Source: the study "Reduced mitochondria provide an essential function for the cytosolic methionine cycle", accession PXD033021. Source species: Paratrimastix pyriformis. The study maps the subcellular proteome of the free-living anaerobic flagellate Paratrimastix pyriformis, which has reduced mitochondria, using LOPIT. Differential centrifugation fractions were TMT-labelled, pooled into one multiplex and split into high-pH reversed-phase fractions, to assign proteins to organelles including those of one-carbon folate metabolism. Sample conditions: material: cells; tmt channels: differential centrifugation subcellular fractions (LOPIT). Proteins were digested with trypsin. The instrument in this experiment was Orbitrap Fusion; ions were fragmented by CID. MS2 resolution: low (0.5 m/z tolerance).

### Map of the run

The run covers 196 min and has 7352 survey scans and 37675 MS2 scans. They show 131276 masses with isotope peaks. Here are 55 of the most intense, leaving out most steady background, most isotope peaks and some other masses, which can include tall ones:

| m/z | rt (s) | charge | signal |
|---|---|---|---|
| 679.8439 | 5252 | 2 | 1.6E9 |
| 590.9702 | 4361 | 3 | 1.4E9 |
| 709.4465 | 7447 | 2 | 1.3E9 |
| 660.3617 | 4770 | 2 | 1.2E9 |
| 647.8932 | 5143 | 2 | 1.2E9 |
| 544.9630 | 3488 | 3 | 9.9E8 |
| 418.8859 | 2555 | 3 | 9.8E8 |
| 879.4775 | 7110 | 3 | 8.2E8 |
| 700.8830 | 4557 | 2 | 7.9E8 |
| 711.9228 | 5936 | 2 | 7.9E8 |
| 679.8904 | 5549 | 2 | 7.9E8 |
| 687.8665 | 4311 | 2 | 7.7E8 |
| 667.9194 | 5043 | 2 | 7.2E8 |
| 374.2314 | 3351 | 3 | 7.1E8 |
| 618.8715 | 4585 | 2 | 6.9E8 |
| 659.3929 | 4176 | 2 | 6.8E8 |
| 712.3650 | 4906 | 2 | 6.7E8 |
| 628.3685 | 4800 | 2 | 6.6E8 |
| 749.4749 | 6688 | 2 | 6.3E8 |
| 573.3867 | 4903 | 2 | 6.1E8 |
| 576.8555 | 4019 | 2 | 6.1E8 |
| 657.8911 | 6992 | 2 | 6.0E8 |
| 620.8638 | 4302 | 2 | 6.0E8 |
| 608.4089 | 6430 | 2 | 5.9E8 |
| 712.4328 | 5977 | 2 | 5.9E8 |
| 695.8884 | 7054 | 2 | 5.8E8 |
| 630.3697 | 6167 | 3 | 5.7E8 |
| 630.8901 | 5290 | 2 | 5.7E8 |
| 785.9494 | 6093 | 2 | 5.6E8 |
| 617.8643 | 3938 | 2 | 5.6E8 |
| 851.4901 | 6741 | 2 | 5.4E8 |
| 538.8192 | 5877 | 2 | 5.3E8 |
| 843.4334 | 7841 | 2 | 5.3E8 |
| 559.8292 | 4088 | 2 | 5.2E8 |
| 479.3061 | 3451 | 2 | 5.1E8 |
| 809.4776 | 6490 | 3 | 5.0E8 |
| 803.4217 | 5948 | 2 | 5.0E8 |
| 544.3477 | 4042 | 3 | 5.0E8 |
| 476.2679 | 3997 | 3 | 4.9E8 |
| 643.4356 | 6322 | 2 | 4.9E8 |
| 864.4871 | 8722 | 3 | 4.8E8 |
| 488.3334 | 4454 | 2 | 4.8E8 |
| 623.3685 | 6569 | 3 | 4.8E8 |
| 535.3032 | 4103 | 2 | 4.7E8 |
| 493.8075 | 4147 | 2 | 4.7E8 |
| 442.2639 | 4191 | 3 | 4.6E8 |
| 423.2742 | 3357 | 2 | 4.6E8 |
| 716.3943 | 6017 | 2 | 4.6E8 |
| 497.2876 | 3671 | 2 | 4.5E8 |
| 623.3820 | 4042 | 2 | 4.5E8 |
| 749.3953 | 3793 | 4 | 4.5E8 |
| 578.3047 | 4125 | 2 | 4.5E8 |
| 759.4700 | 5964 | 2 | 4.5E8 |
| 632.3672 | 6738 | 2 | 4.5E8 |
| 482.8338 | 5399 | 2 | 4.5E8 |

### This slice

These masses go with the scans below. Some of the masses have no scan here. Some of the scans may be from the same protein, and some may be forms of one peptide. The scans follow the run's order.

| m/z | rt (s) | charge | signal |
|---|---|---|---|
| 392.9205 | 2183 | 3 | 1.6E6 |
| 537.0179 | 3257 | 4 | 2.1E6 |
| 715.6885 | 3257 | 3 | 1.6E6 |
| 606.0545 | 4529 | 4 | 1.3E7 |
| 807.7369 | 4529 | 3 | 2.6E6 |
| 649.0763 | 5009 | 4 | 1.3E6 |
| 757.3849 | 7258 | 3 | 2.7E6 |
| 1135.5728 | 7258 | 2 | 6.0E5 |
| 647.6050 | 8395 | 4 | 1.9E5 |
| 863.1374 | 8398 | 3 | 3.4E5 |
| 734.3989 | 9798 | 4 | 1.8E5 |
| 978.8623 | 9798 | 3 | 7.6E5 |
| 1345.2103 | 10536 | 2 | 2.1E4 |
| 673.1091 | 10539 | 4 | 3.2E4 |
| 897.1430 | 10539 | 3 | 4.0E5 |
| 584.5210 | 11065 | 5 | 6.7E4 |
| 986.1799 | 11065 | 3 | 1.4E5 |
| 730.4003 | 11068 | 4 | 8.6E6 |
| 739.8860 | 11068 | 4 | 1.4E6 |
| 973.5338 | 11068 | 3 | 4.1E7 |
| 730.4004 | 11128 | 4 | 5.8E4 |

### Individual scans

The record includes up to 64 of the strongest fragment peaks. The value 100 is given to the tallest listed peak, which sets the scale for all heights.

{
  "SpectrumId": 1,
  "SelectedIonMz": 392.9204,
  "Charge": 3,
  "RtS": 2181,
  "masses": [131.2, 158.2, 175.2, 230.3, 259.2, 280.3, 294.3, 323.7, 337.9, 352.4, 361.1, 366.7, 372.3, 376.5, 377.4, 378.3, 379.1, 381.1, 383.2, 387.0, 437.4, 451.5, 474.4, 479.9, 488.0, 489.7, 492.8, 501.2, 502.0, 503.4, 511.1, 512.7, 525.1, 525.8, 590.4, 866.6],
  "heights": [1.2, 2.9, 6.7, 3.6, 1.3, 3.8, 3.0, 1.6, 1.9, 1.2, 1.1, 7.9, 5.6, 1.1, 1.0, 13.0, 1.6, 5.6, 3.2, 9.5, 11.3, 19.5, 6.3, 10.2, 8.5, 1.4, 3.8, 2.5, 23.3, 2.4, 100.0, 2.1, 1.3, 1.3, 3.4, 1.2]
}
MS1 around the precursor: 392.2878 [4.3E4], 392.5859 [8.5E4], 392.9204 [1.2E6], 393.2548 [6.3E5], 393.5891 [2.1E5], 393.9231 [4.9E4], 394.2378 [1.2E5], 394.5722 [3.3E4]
Possible peptides:
* [TMT6plex]-K[TMT6plex]SGGLTR [favoured]
Peak identities: y(1)-NH3 (158.2); y(1) (175.2); b(1) 2+ (294.3); y(3)-NH3 (372.3); precursor-H2O 3+ (387.0); b(5) 2+ (451.5); b(6)-H2O 2+ (492.8); b(6) 2+ (502.0); y(5) (503.4); y(6) (590.4)

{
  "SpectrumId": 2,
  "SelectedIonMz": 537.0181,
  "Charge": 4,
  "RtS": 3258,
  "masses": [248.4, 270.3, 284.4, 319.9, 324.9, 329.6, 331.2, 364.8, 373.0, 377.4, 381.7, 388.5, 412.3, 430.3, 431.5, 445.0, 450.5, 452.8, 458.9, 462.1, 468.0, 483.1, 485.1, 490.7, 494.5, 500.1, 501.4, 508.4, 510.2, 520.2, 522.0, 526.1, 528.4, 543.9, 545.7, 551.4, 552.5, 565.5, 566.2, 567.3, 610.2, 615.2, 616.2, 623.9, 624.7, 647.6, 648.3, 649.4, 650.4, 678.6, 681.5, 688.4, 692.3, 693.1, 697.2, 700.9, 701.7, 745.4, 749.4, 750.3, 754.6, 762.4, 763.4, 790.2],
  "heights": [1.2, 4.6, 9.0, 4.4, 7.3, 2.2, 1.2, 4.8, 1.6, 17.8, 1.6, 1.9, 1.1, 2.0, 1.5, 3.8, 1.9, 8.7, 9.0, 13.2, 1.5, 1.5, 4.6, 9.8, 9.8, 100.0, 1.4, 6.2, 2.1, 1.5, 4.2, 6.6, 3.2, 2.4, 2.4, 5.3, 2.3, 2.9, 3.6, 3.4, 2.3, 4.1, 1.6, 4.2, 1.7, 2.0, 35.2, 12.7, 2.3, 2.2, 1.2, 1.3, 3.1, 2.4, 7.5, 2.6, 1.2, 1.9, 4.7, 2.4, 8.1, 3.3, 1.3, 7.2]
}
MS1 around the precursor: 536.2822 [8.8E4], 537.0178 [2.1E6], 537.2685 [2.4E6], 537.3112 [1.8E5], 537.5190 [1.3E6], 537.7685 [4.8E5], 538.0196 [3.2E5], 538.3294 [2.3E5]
Possible peptides:
* [TMT6plex]-VTHADYVAC[Carbamidomethyl]HNPGYVGR [secure]
Peak identities: b(3) 2+ (284.4); b(5) 2+ (377.4); b(6) 2+ (458.9); b(10) 3+ (462.1); b(11) 3+ (500.1); b(8) 2+ (543.9); y(5) (551.4); y(5) isotope (552.5); b(9) 2+ (623.9); y(6) (648.3); y(6) isotope (649.4); b(11) 2+ (749.4); y(13) 2+ (754.6); y(7) (762.4); y(7) isotope (763.4)

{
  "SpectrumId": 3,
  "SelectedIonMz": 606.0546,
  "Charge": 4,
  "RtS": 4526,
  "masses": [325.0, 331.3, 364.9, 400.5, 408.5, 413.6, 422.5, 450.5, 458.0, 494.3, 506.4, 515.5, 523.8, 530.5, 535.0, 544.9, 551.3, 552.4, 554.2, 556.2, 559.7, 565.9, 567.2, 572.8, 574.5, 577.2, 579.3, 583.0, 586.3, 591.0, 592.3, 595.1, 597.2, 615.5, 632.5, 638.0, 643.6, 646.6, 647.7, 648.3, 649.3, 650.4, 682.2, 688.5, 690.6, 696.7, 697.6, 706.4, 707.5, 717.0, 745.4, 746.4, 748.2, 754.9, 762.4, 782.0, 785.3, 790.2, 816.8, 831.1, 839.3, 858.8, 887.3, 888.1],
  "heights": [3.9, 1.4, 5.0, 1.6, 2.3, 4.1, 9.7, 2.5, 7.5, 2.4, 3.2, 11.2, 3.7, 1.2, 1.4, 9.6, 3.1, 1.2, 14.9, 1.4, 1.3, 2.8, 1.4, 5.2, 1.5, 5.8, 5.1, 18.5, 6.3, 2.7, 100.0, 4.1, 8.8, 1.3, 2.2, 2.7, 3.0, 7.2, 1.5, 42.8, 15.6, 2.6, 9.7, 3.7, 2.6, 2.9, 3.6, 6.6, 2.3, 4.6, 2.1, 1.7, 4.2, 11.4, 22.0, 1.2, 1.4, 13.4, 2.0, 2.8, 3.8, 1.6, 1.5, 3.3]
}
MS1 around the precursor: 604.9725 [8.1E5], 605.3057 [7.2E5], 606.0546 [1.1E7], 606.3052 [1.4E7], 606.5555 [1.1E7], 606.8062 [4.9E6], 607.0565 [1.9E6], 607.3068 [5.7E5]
Compared with scan 2, the neutral mass is about 276.15 Da heavier. Recurring here: that scan's y(5), y(6) and y(7). Moved by the same mass, divided by the ion's charge: scan 2's b(3) 2+ to 422.5 (b(5) 2+ here), b(5) 2+ to 515.5 (b(7) 2+ here), b(6) 2+ to 597.2 (b(8) 2+ here), b(8) 2+ to 682.2 (b(10) 2+ here), b(10) 3+ to 554.2 (b(12) 3+ here).
Possible peptides:
* [TMT6plex]-YLVTHADYVAC[Carbamidomethyl]HNPGYVGR [secure]
Peak identities: b(5) 2+ (422.5); y(4) (494.3); b(2) (506.4); b(7) 2+ (515.5); y(5) (551.3); y(5) isotope (552.4); b(12) 3+ (554.2); y(10) 2+ (565.9); b(13) 3+ (592.3); b(8) 2+ (597.2); y(6) (648.3); y(6) isotope (649.3); b(10) 2+ (682.2); b(4) (706.4); b(4) isotope (707.5); y(7) (762.4); y(14) 2+ (790.2)

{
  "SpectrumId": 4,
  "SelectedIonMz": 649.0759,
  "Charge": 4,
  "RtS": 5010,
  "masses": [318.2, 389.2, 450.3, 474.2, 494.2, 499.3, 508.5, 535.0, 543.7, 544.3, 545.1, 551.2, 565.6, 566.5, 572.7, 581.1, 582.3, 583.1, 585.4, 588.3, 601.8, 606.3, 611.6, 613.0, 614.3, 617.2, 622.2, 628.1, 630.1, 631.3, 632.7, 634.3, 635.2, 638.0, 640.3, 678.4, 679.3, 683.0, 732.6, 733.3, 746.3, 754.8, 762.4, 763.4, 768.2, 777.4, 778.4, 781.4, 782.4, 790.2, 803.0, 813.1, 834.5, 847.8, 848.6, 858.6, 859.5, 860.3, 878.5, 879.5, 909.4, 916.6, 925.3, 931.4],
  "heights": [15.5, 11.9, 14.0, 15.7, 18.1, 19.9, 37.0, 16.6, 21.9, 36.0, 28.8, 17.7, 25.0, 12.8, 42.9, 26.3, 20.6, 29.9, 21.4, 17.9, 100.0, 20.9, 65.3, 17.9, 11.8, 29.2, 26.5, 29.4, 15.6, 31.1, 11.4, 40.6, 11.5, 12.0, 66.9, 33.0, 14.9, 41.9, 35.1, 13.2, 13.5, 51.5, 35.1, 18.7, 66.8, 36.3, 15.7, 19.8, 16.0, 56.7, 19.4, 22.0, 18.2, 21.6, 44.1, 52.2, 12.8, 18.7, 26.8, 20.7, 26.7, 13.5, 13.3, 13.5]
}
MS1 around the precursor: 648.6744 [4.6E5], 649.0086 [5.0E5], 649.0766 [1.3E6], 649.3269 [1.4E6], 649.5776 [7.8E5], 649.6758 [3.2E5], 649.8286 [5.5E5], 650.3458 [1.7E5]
Compared with scan 3, this peptide measures about 172.09 Da heavier. Recurring here: that scan's y(4), y(5), y(7) and y(14) 2+. Shifted by that mass, divided by the ion's charge: scan 3's b(2) to 678.4 (b(4) here), b(4) to 878.5 (b(6) here), b(5) 2+ to 508.5 (b(7) 2+ here), b(8) 2+ to 683.0 (b(10) 2+ here), b(10) 2+ to 768.2 (b(12) 2+ here).
Possible peptides:
* [TMT6plex]-ATYLVTHADYVAC[Carbamidomethyl]HNPGYVGR [secure]
Peak identities: y(4) (494.2); b(7) 2+ (508.5); y(5) (551.2); y(15) 3+ (572.7); b(14) 3+ (611.6); b(4) (678.4); b(4) isotope (679.3); b(10) 2+ (683.0); b(11) 2+ (732.6); y(13) 2+ (754.8); y(7) (762.4); y(7) isotope (763.4); b(12) 2+ (768.2); b(5) (777.4); b(5) isotope (778.4); y(14) 2+ (790.2); y(15) 2+ (858.6); b(6) (878.5); b(14) 2+ (916.6)

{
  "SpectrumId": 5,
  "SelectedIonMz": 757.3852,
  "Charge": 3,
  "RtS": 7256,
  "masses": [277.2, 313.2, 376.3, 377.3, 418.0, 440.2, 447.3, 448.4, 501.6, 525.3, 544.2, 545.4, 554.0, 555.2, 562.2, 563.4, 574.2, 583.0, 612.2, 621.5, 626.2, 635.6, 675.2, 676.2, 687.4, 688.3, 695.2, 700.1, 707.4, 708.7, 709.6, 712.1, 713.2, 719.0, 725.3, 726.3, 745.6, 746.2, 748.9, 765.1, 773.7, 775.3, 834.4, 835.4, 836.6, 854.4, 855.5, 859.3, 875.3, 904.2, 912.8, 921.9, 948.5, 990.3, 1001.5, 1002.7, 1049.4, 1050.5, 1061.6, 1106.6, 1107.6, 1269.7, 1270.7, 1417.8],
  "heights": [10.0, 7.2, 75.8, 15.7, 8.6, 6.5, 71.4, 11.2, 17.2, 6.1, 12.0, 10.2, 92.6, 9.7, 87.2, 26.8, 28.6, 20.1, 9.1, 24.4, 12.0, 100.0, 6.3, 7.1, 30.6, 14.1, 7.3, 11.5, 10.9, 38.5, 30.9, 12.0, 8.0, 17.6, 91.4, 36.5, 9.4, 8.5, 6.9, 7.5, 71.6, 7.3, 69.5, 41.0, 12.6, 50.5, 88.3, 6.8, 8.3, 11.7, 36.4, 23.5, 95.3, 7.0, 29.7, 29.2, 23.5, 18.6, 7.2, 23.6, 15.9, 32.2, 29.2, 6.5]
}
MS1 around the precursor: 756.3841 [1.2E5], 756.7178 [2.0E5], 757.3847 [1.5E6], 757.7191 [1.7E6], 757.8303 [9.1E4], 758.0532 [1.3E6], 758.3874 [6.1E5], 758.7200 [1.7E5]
Possible peptides:
* [TMT6plex]-NTELFSQGYFEYDAK[TMT6plex] [secure]
Peak identities: y(1) (376.3); y(1) isotope (377.3); y(2) (447.3); y(2) isotope (448.4); b(7) 2+ (525.3); b(8) 2+ (554.0); y(3) (562.2); y(3) isotope (563.4); y(7) 2+ (583.0); b(9)-H2O 2+ (626.2); b(9) 2+ (635.6); y(9) 2+ (675.2); b(4) (687.4); b(4) isotope (688.3); b(10)-H2O 2+ (700.1); y(4)-H2O (707.4); b(10) 2+ (708.7); y(10) 2+ (719.0); y(4) (725.3); y(4) isotope (726.3); b(11) 2+ (773.7); b(5) (834.4); b(5) isotope (835.4); y(5) (854.4); b(13) 2+ (912.8); y(6) (1001.5); b(7) (1049.4); b(7) isotope (1050.5); b(8) (1106.6); b(8) isotope (1107.6); b(9) (1269.7); b(9) isotope (1270.7)

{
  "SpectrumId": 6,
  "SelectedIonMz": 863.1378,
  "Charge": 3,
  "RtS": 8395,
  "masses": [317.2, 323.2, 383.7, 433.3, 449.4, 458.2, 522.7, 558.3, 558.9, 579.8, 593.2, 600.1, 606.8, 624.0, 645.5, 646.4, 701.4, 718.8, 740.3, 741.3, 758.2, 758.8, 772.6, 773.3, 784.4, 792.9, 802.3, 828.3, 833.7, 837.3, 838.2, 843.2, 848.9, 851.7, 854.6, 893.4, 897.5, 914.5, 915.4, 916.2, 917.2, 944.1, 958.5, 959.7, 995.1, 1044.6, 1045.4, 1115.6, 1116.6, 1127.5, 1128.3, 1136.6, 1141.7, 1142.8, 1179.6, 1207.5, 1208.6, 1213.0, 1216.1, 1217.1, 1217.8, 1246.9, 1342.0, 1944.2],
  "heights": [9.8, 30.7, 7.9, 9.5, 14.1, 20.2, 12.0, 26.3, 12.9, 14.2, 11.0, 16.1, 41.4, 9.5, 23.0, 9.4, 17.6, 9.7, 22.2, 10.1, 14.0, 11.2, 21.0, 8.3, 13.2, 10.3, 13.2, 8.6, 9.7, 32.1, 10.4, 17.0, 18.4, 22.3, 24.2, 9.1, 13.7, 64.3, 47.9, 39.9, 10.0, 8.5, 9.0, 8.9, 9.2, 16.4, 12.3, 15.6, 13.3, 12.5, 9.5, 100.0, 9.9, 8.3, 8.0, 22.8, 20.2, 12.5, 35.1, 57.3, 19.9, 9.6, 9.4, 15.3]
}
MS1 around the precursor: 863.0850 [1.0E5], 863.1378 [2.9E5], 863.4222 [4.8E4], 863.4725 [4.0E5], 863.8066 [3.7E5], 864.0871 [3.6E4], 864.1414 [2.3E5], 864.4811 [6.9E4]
Possible peptides:
* [TMT6plex]-SPWTTIEAMEANLPGDLK[TMT6plex]R [secure]
Peak identities: b(1) (317.2); y(3) 2+ (323.2); y(9) 2+ (606.8); b(9) 2+ (624.0); y(3) (645.5); y(3) isotope (646.4); b(4) (701.4); y(12) 2+ (772.6); b(5)-H2O (784.4); b(5) (802.3); y(13) 2+ or b(13) 2+ (837.3); y(14) 2+ (893.4); b(6)-H2O or y(6)-NH3 (897.5); b(15) 2+ or y(6) (914.5); y(15) 2+ (944.1); b(7) (1044.6); b(7) isotope (1045.4); b(8) (1115.6); b(8) isotope (1116.6); y(18) 2+ (1136.6); y(8) (1141.7); y(8) isotope (1142.8); b(18) 2+ (1207.5)

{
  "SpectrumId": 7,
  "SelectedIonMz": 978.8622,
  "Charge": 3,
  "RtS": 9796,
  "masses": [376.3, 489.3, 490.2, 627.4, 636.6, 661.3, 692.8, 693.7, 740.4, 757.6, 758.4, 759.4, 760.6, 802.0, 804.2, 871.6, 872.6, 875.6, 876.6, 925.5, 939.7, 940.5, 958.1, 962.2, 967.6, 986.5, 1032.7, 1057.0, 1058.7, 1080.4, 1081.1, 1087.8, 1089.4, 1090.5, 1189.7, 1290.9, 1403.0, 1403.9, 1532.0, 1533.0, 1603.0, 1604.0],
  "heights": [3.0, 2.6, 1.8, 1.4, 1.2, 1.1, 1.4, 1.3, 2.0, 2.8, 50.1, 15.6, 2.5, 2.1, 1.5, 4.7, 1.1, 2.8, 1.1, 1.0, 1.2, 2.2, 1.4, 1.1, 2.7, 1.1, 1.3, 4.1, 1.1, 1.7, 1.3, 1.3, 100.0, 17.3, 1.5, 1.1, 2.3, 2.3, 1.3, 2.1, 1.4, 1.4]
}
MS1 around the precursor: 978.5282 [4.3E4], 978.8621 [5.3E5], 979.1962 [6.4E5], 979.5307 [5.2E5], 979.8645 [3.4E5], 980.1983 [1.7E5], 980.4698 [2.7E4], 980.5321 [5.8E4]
Possible peptides:
* [TMT6plex]-FLLNSPWTTIEAM[Oxidation]EANLPGDLK[TMT6plex] [secure]
Peak identities: y(1) (376.3); y(2) (489.3); b(11)-H2O 2+ (757.6); y(5) (758.4); y(5) isotope (759.4); b(12) 2+ (802.0); y(6) (871.6); y(6) isotope (872.6); b(13) 2+ (875.6); y(7)-H2O (967.6); b(17) 2+ (1089.4); b(10) (1403.0); y(12) (1533.0); b(12) (1603.0); b(12) isotope (1604.0)

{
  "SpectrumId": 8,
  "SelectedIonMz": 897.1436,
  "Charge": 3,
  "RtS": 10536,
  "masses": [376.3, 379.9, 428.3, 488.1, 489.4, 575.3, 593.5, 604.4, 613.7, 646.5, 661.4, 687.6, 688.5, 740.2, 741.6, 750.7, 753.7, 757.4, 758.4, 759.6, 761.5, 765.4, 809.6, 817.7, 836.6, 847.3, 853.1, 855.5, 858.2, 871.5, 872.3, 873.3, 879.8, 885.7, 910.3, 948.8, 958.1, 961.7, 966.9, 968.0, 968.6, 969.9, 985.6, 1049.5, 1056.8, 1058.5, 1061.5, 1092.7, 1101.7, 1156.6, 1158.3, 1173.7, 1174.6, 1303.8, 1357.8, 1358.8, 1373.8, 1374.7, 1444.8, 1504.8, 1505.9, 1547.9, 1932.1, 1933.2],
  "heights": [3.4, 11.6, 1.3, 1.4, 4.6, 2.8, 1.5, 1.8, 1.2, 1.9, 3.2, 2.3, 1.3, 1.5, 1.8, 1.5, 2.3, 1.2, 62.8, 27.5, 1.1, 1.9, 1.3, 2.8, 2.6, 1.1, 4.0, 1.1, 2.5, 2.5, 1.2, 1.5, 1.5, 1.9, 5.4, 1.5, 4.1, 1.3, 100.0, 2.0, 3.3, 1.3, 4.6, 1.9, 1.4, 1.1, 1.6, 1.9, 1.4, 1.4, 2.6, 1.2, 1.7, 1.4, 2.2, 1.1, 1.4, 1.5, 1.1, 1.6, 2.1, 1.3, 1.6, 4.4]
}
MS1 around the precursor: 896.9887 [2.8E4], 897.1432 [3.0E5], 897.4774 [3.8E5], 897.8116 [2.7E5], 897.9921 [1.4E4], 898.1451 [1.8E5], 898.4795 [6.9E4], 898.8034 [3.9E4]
Against scan 7, this peptide measures about 245.16 Da lighter. Recurring here: scan 7's y(1), y(2), y(5) and y(6). Moved by the same mass, divided by the ion's charge: that scan's b(17) 2+ to 966.9.
Possible peptides:
* FLLNSPWTTIEAMEANLPGDLK[TMT6plex] [secure]
Peak identities: y(1) (376.3); y(5) 2+ (379.9); y(2) (489.4); b(5) (575.3); y(4) (661.4); b(12) 2+ (687.6); y(5) (758.4); y(5) isotope (759.6); b(14) 2+ (817.7); b(15) 2+ (853.1); y(6) (871.5); y(6) isotope (872.3); b(17) 2+ (966.9); y(7)-NH3 (968.6); y(7) (985.6); b(13) (1504.8)

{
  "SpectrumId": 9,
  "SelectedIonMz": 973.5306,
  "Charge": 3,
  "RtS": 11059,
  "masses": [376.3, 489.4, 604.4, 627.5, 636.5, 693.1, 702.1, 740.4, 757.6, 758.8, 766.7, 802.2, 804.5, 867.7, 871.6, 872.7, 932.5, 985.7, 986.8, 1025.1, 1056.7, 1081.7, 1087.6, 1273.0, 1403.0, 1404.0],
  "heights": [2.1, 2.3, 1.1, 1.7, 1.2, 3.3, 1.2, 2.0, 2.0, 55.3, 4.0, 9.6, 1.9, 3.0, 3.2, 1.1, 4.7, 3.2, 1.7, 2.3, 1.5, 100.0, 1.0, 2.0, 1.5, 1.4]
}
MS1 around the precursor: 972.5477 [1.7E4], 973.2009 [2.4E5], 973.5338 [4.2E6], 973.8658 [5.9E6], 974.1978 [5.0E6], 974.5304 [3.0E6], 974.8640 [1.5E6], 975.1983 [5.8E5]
Relative to scan 8, the neutral mass is about 229.16 Da heavier. Shared peaks include scan 8's y(1), y(2), y(6) and y(7). Moved by the same mass, divided by the ion's charge: scan 8's b(5) to 804.5, b(12) 2+ to 802.2, b(14) 2+ to 932.5.
Possible peptides:
* [TMT6plex]-FLLNSPWTTIEAMEANLPGDLK[TMT6plex] [probable]
Peak identities: y(1) (376.3); y(2) (489.4); y(3) (604.4); y(5)-H2O (740.4); y(12) 2+ (758.8); b(11) 2+ (766.7); b(12) 2+ (802.2); b(5) (804.5); b(13) 2+ (867.7); y(6) (871.6); y(6) isotope (872.7); b(14) 2+ (932.5); y(7) (985.7); y(7) isotope (986.8); b(7) (1087.6)

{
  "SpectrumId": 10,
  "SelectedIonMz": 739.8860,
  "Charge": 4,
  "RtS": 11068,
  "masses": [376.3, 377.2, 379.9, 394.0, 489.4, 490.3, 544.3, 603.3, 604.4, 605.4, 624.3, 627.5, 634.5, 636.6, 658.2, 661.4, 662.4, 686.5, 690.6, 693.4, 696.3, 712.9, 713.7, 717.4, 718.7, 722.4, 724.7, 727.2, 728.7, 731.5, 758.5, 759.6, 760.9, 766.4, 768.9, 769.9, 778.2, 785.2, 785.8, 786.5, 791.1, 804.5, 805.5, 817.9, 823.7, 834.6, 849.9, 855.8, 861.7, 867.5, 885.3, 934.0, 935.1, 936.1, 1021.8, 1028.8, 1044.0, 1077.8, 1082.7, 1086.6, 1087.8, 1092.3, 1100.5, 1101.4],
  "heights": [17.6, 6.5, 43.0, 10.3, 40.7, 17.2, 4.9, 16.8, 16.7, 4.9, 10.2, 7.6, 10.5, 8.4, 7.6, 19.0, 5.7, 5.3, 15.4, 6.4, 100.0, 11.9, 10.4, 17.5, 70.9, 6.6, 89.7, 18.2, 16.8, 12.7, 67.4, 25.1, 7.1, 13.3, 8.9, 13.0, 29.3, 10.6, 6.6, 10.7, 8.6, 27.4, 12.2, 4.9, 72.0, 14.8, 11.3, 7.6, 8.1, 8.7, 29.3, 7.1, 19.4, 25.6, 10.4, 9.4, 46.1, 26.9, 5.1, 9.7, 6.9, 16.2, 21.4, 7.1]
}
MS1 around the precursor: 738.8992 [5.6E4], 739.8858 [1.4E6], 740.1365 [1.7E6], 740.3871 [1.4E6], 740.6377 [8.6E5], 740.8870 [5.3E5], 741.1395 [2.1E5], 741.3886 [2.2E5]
Relative to scan 9, this peptide measures about 37.94 Da heavier. Recurring here: scan 9's b(5), b(11) 2+, b(13) 2+, y(1), y(2) and y(3).
Possible peptides:
* [TMT6plex]-FLLNSPWTTIEAMEANLPGDLK[TMT6plex], carrying a calcium ion in place of two protons (+37.947 Da) at an undetermined site [probable]
Peak identities: y(1) (376.3); y(5) 2+ (379.9); y(2) (489.4); b(7) 2+ (544.3); b(3) (603.3); y(3) (604.4); y(3) isotope (605.4); y(4) (661.4); y(4) isotope (662.4); b(4) (717.4); y(5) (758.5); y(5) isotope (759.6); b(11) 2+ (766.4); b(5)-H2O (786.5); b(5) (804.5); b(5) isotope (805.5); y(13) 2+ (834.6); b(13) 2+ (867.5); y(16) 2+ (1028.8)

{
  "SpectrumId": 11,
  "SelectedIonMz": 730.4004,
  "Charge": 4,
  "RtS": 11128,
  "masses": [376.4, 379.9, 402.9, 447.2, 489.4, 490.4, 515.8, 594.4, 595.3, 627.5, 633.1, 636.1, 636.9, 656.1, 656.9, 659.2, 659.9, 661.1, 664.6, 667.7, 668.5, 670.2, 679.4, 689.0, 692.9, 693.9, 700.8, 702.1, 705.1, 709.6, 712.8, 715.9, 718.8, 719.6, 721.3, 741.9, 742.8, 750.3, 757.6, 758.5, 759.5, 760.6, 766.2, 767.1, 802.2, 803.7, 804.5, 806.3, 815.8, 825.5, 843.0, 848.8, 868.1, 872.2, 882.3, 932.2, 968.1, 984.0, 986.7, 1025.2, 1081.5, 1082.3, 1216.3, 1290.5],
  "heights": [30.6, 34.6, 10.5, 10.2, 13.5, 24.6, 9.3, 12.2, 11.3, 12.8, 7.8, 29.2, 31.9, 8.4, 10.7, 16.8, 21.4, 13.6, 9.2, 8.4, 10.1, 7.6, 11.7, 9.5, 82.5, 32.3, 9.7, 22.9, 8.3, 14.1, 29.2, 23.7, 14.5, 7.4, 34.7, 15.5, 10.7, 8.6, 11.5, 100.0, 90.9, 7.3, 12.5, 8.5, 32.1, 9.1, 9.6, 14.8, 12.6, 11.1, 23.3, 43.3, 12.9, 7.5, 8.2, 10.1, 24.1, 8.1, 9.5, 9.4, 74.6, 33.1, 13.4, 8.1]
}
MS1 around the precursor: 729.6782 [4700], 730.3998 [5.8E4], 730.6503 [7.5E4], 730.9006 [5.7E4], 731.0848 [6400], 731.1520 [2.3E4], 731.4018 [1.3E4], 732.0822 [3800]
Same neutral mass as scan 9, in a different charge state. The peaks in common include scan 9's b(5), b(12) 2+, b(14) 2+, y(1) and y(2).
Possible peptides:
* [TMT6plex]-FLLNSPWTTIEAMEANLPGDLK[TMT6plex] [probable]
Peak identities: y(1) (376.4); y(5) 2+ (379.9); y(2) (489.4); b(2) (490.4); y(10) 2+ (659.2); b(11)-H2O 2+ (757.6); y(5) (758.5); b(12) 2+ (802.2); b(5) (804.5); y(13) 2+ (815.8); b(14) 2+ (932.2); b(17) 2+ (1081.5)

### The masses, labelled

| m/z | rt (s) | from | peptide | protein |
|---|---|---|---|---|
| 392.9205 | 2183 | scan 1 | [TMT6plex]-K[TMT6plex]SGGLTR (uncertain) | Pyruvate:ferredoxin oxidoreductase (A0ABQ8UHW7), if the peptide is right |
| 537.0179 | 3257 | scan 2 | [TMT6plex]-VTHADYVAC[Carbamidomethyl]HNPGYVGR | Pyruvate:ferredoxin oxidoreductase (A0ABQ8UHW7) |
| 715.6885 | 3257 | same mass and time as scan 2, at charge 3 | [TMT6plex]-VTHADYVAC[Carbamidomethyl]HNPGYVGR | Pyruvate:ferredoxin oxidoreductase (A0ABQ8UHW7) |
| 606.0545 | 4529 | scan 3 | [TMT6plex]-YLVTHADYVAC[Carbamidomethyl]HNPGYVGR | Pyruvate:ferredoxin oxidoreductase (A0ABQ8UHW7) |
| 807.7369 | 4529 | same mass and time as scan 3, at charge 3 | [TMT6plex]-YLVTHADYVAC[Carbamidomethyl]HNPGYVGR | Pyruvate:ferredoxin oxidoreductase (A0ABQ8UHW7) |
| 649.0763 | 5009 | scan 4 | [TMT6plex]-ATYLVTHADYVAC[Carbamidomethyl]HNPGYVGR | Pyruvate:ferredoxin oxidoreductase (A0ABQ8UHW7) |
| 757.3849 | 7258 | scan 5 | [TMT6plex]-NTELFSQGYFEYDAK[TMT6plex] | Pyruvate:ferredoxin oxidoreductase (A0ABQ8UHW7) |
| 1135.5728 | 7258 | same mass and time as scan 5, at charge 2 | [TMT6plex]-NTELFSQGYFEYDAK[TMT6plex] | Pyruvate:ferredoxin oxidoreductase (A0ABQ8UHW7) |
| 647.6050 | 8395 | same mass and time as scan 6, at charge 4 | [TMT6plex]-SPWTTIEAMEANLPGDLK[TMT6plex]R | Pyruvate:ferredoxin oxidoreductase (A0ABQ8UHW7) |
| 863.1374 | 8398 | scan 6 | [TMT6plex]-SPWTTIEAMEANLPGDLK[TMT6plex]R | Pyruvate:ferredoxin oxidoreductase (A0ABQ8UHW7) |
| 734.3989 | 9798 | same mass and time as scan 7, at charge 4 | [TMT6plex]-FLLNSPWTTIEAM[Oxidation]EANLPGDLK[TMT6plex] | Pyruvate:ferredoxin oxidoreductase (A0ABQ8UHW7) |
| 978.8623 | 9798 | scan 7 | [TMT6plex]-FLLNSPWTTIEAM[Oxidation]EANLPGDLK[TMT6plex] | Pyruvate:ferredoxin oxidoreductase (A0ABQ8UHW7) |
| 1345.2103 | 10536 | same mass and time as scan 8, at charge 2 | FLLNSPWTTIEAMEANLPGDLK[TMT6plex] | Pyruvate:ferredoxin oxidoreductase (A0ABQ8UHW7) |
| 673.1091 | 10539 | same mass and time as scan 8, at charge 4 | FLLNSPWTTIEAMEANLPGDLK[TMT6plex] | Pyruvate:ferredoxin oxidoreductase (A0ABQ8UHW7) |
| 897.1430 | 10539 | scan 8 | FLLNSPWTTIEAMEANLPGDLK[TMT6plex] | Pyruvate:ferredoxin oxidoreductase (A0ABQ8UHW7) |
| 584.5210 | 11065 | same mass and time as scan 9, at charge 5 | [TMT6plex]-FLLNSPWTTIEAMEANLPGDLK[TMT6plex] | Pyruvate:ferredoxin oxidoreductase (A0ABQ8UHW7) |
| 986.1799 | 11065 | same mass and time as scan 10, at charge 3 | [TMT6plex]-FLLNSPWTTIEAMEANLPGDLK[TMT6plex] plus a calcium ion in place of two protons (+37.947 Da), site not determined | Pyruvate:ferredoxin oxidoreductase (A0ABQ8UHW7) |
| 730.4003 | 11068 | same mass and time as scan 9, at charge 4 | [TMT6plex]-FLLNSPWTTIEAMEANLPGDLK[TMT6plex] | Pyruvate:ferredoxin oxidoreductase (A0ABQ8UHW7) |
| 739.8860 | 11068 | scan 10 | [TMT6plex]-FLLNSPWTTIEAMEANLPGDLK[TMT6plex] with a calcium ion in place of two protons (+37.947 Da) (unlocalised) | Pyruvate:ferredoxin oxidoreductase (A0ABQ8UHW7) |
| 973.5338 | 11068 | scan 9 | [TMT6plex]-FLLNSPWTTIEAMEANLPGDLK[TMT6plex] | Pyruvate:ferredoxin oxidoreductase (A0ABQ8UHW7) |
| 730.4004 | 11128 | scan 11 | [TMT6plex]-FLLNSPWTTIEAMEANLPGDLK[TMT6plex] | Pyruvate:ferredoxin oxidoreductase (A0ABQ8UHW7) |

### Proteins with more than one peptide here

- Scans 2, 3, 4, 5, 6, 7, 8, 9, 10 and 11: 6 peptides of Pyruvate:ferredoxin oxidoreductase (PAPYR_5359, A0ABQ8UHW7). These scans cover residues 442-456, 475-495 and 508-530 of its 1200 residues. Scan 1 may belong here too.